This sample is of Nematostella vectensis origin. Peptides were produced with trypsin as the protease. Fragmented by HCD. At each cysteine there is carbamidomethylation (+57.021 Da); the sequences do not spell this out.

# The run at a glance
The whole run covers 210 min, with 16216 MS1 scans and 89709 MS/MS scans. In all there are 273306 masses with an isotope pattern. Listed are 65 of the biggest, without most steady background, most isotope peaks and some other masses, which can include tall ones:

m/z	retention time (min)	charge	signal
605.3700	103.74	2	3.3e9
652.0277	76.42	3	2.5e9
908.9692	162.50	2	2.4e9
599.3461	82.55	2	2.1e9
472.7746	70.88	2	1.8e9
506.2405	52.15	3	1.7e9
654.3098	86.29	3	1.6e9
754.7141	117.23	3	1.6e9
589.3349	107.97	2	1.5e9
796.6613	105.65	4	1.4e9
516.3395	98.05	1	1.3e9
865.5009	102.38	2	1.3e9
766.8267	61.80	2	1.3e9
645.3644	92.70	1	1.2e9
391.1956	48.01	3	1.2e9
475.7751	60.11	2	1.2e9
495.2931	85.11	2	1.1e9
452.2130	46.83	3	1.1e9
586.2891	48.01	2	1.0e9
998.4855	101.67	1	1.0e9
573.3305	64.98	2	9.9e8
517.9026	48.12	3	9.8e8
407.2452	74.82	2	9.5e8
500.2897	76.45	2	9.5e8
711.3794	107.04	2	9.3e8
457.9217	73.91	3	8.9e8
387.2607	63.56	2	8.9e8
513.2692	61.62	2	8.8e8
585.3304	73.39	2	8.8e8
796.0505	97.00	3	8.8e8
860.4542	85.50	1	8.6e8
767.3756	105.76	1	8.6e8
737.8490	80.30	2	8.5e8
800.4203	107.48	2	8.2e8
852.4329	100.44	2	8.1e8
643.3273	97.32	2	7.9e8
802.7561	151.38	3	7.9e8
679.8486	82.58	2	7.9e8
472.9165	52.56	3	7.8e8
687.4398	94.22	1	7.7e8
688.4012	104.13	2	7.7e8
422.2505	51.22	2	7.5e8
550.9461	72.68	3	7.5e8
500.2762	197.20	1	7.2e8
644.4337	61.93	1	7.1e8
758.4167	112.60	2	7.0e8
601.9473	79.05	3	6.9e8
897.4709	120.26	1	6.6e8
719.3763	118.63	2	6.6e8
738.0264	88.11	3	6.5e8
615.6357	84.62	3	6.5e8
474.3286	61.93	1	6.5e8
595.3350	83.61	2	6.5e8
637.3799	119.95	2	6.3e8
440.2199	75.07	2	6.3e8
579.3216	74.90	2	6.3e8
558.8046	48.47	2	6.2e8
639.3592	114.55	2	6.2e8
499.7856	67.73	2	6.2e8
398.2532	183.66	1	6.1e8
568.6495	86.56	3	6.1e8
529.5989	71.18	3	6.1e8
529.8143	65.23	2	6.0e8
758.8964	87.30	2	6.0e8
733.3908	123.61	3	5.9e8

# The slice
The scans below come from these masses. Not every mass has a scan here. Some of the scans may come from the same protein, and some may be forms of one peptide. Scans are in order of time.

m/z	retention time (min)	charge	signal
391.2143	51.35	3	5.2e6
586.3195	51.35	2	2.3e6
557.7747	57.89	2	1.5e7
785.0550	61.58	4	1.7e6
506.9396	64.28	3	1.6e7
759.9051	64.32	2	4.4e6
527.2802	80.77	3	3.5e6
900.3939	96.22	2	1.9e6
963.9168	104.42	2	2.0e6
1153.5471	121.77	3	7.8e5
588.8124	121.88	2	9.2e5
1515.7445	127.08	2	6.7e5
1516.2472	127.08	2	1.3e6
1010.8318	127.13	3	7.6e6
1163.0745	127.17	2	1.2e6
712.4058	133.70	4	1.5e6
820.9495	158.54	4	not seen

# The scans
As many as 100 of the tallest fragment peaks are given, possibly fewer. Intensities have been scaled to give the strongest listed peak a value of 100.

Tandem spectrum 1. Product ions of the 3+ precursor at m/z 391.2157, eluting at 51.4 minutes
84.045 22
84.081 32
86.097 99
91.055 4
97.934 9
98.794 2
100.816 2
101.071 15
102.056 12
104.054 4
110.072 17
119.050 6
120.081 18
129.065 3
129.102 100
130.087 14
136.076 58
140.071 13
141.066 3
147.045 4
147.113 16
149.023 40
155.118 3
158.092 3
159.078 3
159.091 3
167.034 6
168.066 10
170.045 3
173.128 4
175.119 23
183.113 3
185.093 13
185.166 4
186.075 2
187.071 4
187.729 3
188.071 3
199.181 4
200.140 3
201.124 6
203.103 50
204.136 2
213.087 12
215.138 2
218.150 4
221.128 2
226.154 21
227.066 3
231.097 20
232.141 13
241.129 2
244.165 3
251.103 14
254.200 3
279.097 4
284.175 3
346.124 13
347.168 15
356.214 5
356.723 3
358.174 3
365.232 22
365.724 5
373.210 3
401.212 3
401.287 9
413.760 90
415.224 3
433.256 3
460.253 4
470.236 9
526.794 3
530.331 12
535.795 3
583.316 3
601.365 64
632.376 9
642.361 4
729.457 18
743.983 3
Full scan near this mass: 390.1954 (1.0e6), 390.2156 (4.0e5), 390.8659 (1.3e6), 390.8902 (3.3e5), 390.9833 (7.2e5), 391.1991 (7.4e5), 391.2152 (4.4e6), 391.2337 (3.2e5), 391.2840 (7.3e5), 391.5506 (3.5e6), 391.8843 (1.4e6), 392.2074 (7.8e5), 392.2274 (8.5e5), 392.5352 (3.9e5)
Candidate sequences:
1) TEDPKAELIR: 0.99
Ion assignments:
  175.119 y1
  401.287 y3
  530.331 y4
  601.365 y5
  729.457 y6
  365.232 y6++
  413.760 y7++
  535.795 y9++
  231.097 b2
  346.124 b3
  158.092 y1-NH3
  356.723 y6-NH3++
  526.794 y9-H2O++
  213.087 b2-H2O
  203.103 a2
  200.140 int. KA
  226.154 int. PK
  84.045 imm E-H2O
  84.081 imm K-NH3
  86.097 imm L/I
  102.056 imm E

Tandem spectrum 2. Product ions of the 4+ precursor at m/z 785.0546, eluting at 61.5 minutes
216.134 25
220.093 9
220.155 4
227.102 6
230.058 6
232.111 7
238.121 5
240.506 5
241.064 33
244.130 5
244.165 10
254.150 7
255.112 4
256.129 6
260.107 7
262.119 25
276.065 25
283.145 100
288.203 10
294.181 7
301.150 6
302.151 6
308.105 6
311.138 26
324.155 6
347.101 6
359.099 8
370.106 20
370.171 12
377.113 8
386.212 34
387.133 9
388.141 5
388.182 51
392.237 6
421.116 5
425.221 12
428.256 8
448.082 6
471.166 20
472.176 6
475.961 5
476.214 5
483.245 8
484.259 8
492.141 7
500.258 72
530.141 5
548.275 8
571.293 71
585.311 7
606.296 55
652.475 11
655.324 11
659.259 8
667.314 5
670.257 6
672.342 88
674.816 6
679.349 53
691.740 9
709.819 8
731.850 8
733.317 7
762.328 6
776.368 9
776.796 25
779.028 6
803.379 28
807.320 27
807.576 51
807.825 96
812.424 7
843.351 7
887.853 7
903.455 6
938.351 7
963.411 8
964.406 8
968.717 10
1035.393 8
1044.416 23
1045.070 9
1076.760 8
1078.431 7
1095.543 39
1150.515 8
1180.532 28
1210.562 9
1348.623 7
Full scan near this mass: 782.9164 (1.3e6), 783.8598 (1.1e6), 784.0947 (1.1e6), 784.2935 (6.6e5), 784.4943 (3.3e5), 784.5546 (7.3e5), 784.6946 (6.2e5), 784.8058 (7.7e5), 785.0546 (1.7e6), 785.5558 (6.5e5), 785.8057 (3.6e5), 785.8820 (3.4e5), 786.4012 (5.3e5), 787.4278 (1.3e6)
Candidate sequences: none found

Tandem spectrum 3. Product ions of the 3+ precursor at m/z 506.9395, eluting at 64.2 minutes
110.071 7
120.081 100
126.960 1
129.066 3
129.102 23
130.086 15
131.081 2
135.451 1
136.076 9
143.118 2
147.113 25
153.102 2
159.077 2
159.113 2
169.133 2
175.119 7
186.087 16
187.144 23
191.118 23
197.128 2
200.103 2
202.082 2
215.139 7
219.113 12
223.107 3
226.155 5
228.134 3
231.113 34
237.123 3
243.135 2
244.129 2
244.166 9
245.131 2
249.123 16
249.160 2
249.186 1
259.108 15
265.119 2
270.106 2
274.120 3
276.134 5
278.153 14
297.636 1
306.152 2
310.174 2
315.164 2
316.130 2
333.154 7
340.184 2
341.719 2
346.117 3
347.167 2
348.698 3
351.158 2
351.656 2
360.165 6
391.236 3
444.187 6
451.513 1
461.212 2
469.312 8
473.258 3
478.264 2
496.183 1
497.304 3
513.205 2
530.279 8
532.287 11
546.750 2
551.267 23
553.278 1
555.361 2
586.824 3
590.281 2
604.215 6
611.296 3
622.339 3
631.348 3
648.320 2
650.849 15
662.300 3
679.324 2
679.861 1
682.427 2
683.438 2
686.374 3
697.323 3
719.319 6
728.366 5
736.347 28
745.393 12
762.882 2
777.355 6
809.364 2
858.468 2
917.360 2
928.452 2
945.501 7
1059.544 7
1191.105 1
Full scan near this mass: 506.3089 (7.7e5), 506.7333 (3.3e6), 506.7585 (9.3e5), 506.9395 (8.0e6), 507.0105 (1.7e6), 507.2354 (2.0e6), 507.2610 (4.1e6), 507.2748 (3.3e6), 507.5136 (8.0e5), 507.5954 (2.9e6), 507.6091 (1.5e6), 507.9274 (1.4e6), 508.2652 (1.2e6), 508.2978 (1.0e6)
Candidate sequences:
1) FAGALNSLNVGKGDR: 0.99
Ion assignments:
  175.119 y1
  532.287 y5
  631.348 y6
  745.393 y7
  858.468 y8
  945.501 y9
  473.258 y9++
  1059.544 y10
  530.279 y10++
  622.339 y12++
  650.849 y13++
  686.374 y14++
  219.113 b2
  276.134 b3
  347.167 b4
  586.824 b12++
  728.366 y7-NH3
  191.118 a2
  200.103 int. AGA
  315.164 int. LNS
  120.081 imm F

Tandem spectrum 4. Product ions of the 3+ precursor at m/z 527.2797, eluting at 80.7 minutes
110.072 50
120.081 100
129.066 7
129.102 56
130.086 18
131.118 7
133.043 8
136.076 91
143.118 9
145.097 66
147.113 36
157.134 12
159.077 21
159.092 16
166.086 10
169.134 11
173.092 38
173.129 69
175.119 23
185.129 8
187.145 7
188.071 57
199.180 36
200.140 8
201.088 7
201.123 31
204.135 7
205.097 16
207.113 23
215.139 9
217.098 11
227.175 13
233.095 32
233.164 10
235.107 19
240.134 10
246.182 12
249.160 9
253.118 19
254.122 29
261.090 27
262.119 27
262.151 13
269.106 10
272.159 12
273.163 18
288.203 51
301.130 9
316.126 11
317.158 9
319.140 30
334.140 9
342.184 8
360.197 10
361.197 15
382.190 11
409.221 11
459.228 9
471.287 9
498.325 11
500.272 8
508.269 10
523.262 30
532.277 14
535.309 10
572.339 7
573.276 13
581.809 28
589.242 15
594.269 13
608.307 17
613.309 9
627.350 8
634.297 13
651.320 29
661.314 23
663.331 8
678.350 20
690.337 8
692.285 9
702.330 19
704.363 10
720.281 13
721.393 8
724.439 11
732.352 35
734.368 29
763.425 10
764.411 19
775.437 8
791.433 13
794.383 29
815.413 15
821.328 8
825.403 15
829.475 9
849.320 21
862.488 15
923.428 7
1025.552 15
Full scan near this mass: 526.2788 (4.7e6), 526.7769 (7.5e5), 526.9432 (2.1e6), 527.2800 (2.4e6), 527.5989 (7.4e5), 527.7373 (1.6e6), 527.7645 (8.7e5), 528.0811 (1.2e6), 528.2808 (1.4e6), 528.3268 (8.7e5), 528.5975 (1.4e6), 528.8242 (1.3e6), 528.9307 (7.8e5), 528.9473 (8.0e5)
Candidate sequences:
1) TALMHYVDITSTVK as its M+1 isotope: 0.98
Ion assignments:
  147.113 y1
  246.182 y2
  535.309 y5
  763.425 y7
  862.488 y8
  1025.552 y9
  581.809 y10++
  173.092 b2
  129.102 y1-H2O
  130.086 y1-NH3
  145.097 a2
  382.190 int. LMH
  110.072 imm H
  136.076 imm Y

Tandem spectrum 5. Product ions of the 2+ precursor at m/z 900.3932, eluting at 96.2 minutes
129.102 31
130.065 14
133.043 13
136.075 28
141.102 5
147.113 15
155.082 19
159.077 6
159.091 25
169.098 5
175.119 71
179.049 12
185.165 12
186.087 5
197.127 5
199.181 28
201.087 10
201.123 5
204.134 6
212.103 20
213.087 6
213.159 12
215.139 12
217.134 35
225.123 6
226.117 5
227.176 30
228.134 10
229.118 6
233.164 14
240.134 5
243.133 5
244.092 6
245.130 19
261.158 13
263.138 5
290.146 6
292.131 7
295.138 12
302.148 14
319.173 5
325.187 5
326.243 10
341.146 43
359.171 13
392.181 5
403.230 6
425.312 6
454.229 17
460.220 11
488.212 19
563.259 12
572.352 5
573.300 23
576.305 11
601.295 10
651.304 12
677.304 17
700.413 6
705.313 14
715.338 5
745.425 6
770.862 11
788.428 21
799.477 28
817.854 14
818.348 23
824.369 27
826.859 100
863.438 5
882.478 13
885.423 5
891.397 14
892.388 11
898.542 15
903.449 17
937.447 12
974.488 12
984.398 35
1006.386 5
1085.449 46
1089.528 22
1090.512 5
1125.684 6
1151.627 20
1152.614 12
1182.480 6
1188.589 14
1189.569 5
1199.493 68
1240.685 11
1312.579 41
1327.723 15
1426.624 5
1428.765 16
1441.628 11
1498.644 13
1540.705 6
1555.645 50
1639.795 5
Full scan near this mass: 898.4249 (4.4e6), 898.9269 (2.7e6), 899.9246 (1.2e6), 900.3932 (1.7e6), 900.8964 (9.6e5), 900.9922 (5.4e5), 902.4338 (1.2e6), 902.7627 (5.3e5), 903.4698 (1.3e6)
Candidate sequences:
1) FPGGELNTCFNCLDR: 0.99
Ion assignments:
  175.119 y1
  290.146 y2
  403.230 y3
  563.259 y4
  677.304 y5
  824.369 y6
  984.398 y7
  1085.449 y8
  1199.493 y9
  1312.579 y10
  1441.628 y11
  1498.644 y12
  1555.645 y13
  826.859 y14++
  245.130 b2
  302.148 b3
  359.171 b4
  488.212 b5
  601.295 b6
  715.338 b7
  817.854 y14-H2O++
  818.348 y14-NH3++
  217.134 a2
  460.220 a5
  573.300 a6
  891.397 precursor-H2O++
  155.082 int. PG
  201.123 int. LD-CO
  212.103 int. PGG
  215.139 int. EL-CO
  225.123 int. EL-H2O
  228.134 int. LN
  229.118 int. LD
  243.133 int. EL
  244.092 int. GGE
  341.146 int. PGGE
  454.229 int. PGGEL
  133.043 imm C(cam)

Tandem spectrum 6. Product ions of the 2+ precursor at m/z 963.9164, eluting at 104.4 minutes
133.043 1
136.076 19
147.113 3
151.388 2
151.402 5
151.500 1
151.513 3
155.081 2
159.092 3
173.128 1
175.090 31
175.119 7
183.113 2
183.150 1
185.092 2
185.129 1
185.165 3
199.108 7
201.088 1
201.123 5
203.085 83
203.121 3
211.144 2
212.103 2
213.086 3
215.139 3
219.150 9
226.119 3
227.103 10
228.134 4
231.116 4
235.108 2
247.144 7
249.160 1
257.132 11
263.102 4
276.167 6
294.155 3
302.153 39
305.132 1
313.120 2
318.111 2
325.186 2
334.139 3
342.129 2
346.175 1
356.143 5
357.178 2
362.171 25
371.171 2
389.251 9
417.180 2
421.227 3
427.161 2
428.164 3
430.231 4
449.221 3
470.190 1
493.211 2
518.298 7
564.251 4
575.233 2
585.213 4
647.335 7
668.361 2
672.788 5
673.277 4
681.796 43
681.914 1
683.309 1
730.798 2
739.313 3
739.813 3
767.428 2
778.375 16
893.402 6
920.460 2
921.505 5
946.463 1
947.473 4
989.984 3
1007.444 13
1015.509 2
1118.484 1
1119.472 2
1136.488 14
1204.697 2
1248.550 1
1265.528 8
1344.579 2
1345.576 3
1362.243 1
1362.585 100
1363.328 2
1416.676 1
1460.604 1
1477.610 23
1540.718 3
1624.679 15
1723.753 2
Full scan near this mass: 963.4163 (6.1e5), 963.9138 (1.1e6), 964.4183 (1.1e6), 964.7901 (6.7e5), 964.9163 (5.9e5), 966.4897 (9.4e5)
Candidate sequences:
1) AMVFDPEENDMEELTR as its M+1 isotope: 0.99
Ion assignments:
  175.119 y1
  276.167 y2
  389.251 y3
  518.298 y4
  647.335 y5
  778.375 y6
  893.402 y7
  1007.444 y8
  1136.488 y9
  1265.528 y10
  1362.585 y11
  681.796 y11++
  1477.610 y12
  739.313 y12++
  1624.679 y13
  1723.753 y14
  203.085 b2
  302.153 b3
  449.221 b4
  564.251 b5
  1118.484 y9-H2O
  1119.472 y9-NH3
  1344.579 y11-H2O
  672.788 y11-H2O++
  673.277 y11-NH3++
  730.798 y12-NH3++
  175.090 a2
  421.227 a4
  185.092 int. DP-CO
  199.108 int. PE-CO
  203.121 int. MV-CO
  213.086 int. DP
  215.139 int. LT
  219.150 int. VF-CO
  227.103 int. PE
  231.116 int. MV
  235.108 int. FD-CO
  247.144 int. VF
  263.102 int. FD
  342.129 int. DPE
  356.143 int. PEE
  362.171 int. VFD
  470.190 int. PEEN
  493.211 int. MVFD
  585.213 int. PEEND
  739.813 y12++ iso1
  1345.576 y11-H2O iso1

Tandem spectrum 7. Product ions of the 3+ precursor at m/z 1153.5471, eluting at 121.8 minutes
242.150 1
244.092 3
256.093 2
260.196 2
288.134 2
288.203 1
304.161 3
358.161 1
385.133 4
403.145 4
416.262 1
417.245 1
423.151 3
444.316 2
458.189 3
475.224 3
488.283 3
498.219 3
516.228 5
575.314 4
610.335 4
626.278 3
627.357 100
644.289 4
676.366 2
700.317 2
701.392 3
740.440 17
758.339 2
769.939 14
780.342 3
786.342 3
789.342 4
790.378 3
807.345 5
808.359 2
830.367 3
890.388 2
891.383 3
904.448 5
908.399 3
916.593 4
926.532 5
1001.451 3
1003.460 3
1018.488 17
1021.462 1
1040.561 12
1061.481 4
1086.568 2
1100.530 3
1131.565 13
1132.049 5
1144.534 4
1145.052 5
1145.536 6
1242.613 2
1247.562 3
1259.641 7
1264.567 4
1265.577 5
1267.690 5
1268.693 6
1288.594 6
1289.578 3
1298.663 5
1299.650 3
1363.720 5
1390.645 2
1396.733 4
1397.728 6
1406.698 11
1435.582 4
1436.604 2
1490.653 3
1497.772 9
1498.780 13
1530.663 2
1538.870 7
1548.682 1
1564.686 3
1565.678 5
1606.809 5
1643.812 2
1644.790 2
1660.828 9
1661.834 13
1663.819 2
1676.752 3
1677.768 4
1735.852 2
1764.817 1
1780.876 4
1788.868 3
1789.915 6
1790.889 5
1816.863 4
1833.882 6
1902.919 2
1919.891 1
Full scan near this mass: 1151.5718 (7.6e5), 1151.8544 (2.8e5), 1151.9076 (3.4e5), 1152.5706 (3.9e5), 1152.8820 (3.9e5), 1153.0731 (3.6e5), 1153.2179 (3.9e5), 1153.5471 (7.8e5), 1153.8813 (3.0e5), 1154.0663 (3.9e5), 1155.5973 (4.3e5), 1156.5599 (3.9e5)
Candidate sequences:
1) EGNAREEFQNLSDSVSSSIFQINNNTSALER as its M+2 isotope: 0.99
Ion assignments:
  304.161 y2
  417.245 y3
  488.283 y4
  575.314 y5
  676.366 y6
  904.448 y8
  1018.488 y9
  1131.565 y10
  1259.641 y11
  1406.698 y12
  1606.809 y14
  1780.876 y16
  786.342 b7
  1061.481 b9
  1288.594 b11
  1490.653 b13
  789.342 b14++
  1676.752 b15
  1001.451 y9-NH3
  1242.613 y11-NH3
  780.342 b14-H2O++
  830.367 b15-NH3++
  758.339 a7
  1677.768 b15 iso1

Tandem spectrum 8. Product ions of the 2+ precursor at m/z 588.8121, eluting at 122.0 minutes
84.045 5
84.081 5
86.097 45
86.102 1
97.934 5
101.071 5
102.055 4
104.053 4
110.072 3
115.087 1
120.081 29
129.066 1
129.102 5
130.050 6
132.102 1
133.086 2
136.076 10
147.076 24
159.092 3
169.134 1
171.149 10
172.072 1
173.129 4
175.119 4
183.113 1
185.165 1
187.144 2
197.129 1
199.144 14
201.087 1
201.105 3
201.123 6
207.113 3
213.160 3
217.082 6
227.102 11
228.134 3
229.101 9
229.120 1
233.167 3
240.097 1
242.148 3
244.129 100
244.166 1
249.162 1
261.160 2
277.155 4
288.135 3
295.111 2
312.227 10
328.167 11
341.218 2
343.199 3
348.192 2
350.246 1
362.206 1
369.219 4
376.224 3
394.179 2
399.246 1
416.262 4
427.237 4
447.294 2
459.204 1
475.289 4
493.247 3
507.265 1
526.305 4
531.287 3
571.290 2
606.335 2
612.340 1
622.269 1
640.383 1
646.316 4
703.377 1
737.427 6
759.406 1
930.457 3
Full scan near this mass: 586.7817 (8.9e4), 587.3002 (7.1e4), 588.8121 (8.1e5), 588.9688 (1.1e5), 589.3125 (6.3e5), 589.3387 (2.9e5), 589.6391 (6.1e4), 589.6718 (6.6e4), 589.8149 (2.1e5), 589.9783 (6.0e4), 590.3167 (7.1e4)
Candidate sequences:
1) VVIYMPMVPQ: 0.99
Ion assignments:
  147.076 y1
  244.129 y2
  343.199 y3
  571.290 y5
  199.144 b2
  312.227 b3
  475.289 b4
  606.335 b5
  703.377 b6
  129.066 y1-H2O
  130.050 y1-NH3
  227.102 y2-NH3
  171.149 a2
  447.294 a4
  169.134 int. VP-CO
  185.165 int. VI-CO
  197.129 int. VP
  201.105 int. MP-CO
  213.160 int. VI
  229.101 int. MP
  249.162 int. IY-CO
  277.155 int. IY
  295.111 int. YM
  328.167 int. PMV
  376.224 int. VIY
  507.265 int. VIYM
  84.045 imm Q-NH3
  86.097 imm L/I
  101.071 imm Q
  104.053 imm M
  136.076 imm Y

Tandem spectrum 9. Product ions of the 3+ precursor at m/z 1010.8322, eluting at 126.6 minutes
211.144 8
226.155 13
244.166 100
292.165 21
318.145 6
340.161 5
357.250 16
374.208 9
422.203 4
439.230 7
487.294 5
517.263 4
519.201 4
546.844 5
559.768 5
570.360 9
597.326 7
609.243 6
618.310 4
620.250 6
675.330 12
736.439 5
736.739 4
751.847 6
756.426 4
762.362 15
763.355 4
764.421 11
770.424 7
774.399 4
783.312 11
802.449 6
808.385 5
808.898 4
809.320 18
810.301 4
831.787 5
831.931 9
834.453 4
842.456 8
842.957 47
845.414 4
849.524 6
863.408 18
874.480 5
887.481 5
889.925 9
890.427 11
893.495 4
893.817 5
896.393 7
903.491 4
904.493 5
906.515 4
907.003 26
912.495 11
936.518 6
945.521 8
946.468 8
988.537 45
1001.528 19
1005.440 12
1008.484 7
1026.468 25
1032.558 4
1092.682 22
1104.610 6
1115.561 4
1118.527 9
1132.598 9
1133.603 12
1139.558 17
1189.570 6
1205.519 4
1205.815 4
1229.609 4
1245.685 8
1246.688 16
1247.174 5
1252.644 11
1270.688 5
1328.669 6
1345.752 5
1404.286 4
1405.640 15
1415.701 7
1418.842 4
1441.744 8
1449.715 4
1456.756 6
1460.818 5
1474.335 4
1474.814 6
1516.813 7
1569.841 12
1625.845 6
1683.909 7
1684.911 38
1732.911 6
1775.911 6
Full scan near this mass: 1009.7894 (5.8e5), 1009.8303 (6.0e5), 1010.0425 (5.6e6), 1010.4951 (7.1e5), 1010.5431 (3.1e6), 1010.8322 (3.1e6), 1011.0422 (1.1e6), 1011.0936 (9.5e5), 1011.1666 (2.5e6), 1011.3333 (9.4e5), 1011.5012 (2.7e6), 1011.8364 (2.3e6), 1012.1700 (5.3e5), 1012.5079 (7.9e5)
Candidate sequences:
1) AEPHDCVPVLATDPLYILYTSGTTGDPK: 0.99
Ion assignments:
  244.166 y2
  517.263 y5
  618.310 y6
  675.330 y7
  762.362 y8
  863.408 y9
  1026.468 y10
  1139.558 y11
  1252.644 y12
  1415.701 y13
  1625.845 y15
  809.320 b7
  1005.440 b9
  1118.527 b10
  559.768 b10++
  1189.570 b11
  1405.640 b13
  751.847 b14++
  808.385 b15++
  889.925 b16++
  946.468 b17++
  226.155 y2-H2O
  374.208 int. PLY
  487.294 int. PLYI
  597.326 int. PVLATD
  609.243 int. PHDCV
  890.427 b16++ iso1

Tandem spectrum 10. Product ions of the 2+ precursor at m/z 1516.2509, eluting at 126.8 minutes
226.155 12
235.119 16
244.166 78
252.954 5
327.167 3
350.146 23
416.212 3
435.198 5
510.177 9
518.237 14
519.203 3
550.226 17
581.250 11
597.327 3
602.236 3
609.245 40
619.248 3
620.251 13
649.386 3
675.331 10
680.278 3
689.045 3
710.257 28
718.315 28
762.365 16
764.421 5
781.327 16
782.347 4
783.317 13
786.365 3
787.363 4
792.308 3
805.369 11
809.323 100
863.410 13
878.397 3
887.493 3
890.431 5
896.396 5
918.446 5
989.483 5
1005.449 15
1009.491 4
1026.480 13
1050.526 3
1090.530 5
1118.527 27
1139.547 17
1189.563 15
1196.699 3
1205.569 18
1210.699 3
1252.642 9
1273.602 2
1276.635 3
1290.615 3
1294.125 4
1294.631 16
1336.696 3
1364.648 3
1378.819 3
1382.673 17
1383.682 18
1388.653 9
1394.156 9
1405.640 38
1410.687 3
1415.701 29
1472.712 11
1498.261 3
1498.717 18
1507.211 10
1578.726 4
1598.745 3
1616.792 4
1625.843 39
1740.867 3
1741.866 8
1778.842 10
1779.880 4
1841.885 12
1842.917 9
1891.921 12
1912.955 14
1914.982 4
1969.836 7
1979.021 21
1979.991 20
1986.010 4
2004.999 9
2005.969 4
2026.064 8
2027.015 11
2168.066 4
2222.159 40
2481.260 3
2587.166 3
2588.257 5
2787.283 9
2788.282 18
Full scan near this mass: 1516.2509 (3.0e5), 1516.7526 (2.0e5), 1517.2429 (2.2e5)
Candidate sequences:
1) AEPHDCVPVLATDPLYILYTSGTTGDPK as its M+1 isotope: 0.99
Ion assignments:
  244.166 y2
  416.212 y4
  675.331 y7
  762.365 y8
  863.410 y9
  1026.480 y10
  1139.547 y11
  1252.642 y12
  1415.701 y13
  1625.843 y15
  1740.867 y16
  1912.955 y18
  2222.159 y21
  2481.260 y23
  435.198 b4
  550.226 b5
  710.257 b6
  809.323 b7
  1005.449 b9
  1118.527 b10
  1189.563 b11
  1290.615 b12
  1405.640 b13
  1778.842 b16
  1891.921 b17
  2004.999 b18
  2168.066 b19
  1394.156 b26++
  226.155 y2-H2O
  781.327 a7
  1090.530 a10
  1507.211 precursor-NH3++
  235.119 int. PH
  350.146 int. PHD
  510.177 int. PHDC
  597.327 int. PVLATD
  609.245 int. PHDCV
  1741.866 y16 iso1

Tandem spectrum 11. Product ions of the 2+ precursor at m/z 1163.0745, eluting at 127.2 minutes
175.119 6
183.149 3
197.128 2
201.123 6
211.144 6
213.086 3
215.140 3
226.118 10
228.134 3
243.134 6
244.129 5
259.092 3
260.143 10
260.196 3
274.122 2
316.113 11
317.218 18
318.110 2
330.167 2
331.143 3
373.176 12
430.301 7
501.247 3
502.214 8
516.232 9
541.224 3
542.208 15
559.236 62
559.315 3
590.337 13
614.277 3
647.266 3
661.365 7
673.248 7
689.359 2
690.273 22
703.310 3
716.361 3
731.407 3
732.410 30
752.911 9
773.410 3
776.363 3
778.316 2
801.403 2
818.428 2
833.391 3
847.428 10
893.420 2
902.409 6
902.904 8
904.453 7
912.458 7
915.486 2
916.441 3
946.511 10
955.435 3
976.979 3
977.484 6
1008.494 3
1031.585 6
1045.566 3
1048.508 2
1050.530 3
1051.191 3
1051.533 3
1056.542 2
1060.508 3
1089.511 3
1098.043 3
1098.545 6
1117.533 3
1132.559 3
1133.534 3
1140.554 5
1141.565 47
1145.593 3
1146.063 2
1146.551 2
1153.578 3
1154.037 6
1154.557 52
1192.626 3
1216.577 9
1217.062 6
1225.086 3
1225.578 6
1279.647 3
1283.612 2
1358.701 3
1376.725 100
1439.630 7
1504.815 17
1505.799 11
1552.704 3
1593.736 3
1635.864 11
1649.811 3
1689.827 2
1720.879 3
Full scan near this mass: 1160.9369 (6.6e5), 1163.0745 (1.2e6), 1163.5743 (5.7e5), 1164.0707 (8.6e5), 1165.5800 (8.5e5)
Candidate sequences:
1) (carb)-SLEEGMMKPSFVVDAACIGLK: 0.90
Ion assignments:
  260.196 y2
  317.218 y3
  430.301 y4
  590.337 y5
  661.365 y6
  732.410 y7
  847.428 y8
  946.511 y9
  1045.566 y10
  1192.626 y11
  1279.647 y12
  1376.725 y13
  1504.815 y14
  752.911 y14++
  1635.864 y15
  818.428 y15++
  912.458 y17++
  976.979 y18++
  1098.043 y20++
  244.129 b2
  373.176 b3
  502.214 b4
  559.236 b5
  690.273 b6
  1593.736 b14
  1358.701 y13-H2O
  226.118 b2-H2O
  541.224 b5-H2O
  1154.557 precursor-NH3++
  215.140 int. LE-CO
  243.134 int. LE
  259.092 int. EE
  260.143 int. MK
  274.122 int. CI
  316.113 int. EEG
  318.110 int. EGM
  331.143 int. CIG
  977.484 y18++ iso1
  1098.545 y20++ iso1

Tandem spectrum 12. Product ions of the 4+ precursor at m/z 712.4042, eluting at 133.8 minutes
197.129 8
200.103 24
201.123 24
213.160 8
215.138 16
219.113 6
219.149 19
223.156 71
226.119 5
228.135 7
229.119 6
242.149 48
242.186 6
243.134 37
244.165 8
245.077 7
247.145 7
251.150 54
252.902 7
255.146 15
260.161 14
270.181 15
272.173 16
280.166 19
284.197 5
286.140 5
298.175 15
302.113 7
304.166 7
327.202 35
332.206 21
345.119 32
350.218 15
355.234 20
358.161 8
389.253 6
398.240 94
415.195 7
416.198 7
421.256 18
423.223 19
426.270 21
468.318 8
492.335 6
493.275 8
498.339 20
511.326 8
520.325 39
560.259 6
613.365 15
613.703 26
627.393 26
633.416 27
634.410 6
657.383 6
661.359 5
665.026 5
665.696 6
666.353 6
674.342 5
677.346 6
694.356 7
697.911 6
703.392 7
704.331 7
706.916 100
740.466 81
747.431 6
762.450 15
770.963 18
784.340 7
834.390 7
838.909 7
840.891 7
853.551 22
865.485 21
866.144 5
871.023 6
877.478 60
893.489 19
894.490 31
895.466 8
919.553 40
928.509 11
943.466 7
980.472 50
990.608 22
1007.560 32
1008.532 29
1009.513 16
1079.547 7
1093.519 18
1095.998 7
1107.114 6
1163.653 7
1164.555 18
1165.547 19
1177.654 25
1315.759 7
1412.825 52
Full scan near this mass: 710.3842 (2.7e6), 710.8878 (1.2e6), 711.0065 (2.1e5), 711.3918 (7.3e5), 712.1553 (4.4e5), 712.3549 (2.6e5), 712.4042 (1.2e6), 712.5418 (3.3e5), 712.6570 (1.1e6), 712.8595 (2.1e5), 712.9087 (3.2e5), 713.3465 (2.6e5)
Candidate sequences:
1) HIVAVLEDMPSLKPPLDHILELLPR as its M+1 isotope: 0.99
Ion assignments:
  272.173 y2
  498.339 y4
  740.466 y6
  853.551 y7
  990.608 y8
  1315.759 y11
  1412.825 y12
  706.916 y12++
  770.963 y13++
  871.023 y15++
  919.553 y16++
  613.365 y16+++
  1107.114 y19++
  1163.653 y20++
  251.150 b2
  350.218 b3
  421.256 b4
  520.325 b5
  633.416 b6
  762.450 b7
  877.478 b8
  1008.532 b9
  928.509 b17++
  665.026 b18+++
  255.146 y2-NH3
  697.911 y12-H2O++
  332.206 b3-H2O
  223.156 a2
  201.123 int. SL
  213.160 int. IV
  215.138 int. LE-CO
  229.119 int. LD
  242.186 int. LK
  243.134 int. LE
  245.077 int. ED
  270.181 int. VAV
  280.166 int. PSL-H2O
  284.197 int. IVA
  298.175 int. PSL
  358.161 int. LED
  423.223 int. PPLD
  426.270 int. PSLK
  493.275 int. HILE
  613.703 y16+++ iso1

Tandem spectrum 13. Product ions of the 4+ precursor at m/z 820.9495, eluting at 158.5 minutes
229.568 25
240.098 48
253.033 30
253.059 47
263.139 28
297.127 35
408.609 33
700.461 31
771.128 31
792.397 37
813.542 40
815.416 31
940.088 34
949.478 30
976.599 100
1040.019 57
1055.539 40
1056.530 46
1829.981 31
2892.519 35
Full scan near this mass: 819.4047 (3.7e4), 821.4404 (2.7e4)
Candidate sequences: not identified

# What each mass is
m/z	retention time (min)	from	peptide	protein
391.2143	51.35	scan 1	TEDPKAELIR	Acyl-CoA synthetase short-chain family member 3, mitochondrial (A7RH51)
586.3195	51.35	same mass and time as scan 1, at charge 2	TEDPKAELIR	Acyl-CoA synthetase short-chain family member 3, mitochondrial (A7RH51)
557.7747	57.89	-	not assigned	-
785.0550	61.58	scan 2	not assigned	-
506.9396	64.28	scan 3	FAGALNSLNVGKGDR	Acyl-CoA synthetase short-chain family member 3, mitochondrial (A7RH51)
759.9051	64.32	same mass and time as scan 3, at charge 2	FAGALNSLNVGKGDR	Acyl-CoA synthetase short-chain family member 3, mitochondrial (A7RH51)
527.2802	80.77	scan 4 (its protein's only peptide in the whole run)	TALMHYVDITSTVK as its M+1 isotope	NADPH--cytochrome P450 reductase (A7SA55) (rests on one peptide)
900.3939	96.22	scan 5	FPGGELNTCFNCLDR	Acyl-CoA synthetase short-chain family member 3, mitochondrial (A7RH51)
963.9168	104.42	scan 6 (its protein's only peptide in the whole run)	AMVFDPEENDMEELTR as its M+1 isotope	NADPH--cytochrome P450 reductase (A7SA55) (rests on one peptide)
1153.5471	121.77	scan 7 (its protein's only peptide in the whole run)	EGNAREEFQNLSDSVSSSIFQINNNTSALER as its M+2 isotope	t-SNARE coiled-coil homology domain-containing protein (A7SJJ7) (rests on one peptide)
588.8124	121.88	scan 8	VVIYMPMVPQ	Acyl-CoA synthetase short-chain family member 3, mitochondrial (A7RH51)
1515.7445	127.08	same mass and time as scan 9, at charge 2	AEPHDCVPVLATDPLYILYTSGTTGDPK	Acyl-CoA synthetase short-chain family member 3, mitochondrial (A7RH51)
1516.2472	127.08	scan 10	AEPHDCVPVLATDPLYILYTSGTTGDPK as its M+1 isotope	Acyl-CoA synthetase short-chain family member 3, mitochondrial (A7RH51)
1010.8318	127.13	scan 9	AEPHDCVPVLATDPLYILYTSGTTGDPK	Acyl-CoA synthetase short-chain family member 3, mitochondrial (A7RH51)
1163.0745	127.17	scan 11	(carb)-SLEEGMMKPSFVVDAACIGLK	Acyl-CoA synthetase short-chain family member 3, mitochondrial (A7RH51)
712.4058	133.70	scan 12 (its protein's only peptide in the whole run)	HIVAVLEDMPSLKPPLDHILELLPR as its M+1 isotope	NADPH--cytochrome P450 reductase (A7SA55) (rests on one peptide)
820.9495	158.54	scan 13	not assigned	-

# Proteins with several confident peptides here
- Scans 1, 3, 5, 8, 9, 10 and 11: 6 peptides of Acyl-CoA synthetase short-chain family member 3, mitochondrial (NEMVEDRAFT_v1g158601, A7RH51). These scans cover residues 100-114, 151-175, 274-301, 396-405 and 564-584 of its 696 residues.
- Scans 4, 6 and 12: 3 peptides of NADPH--cytochrome P450 reductase (NEMVEDRAFT_v1g187451, A7SA55). These scans cover residues 101-116, 366-379 and 423-447 of its 668 residues.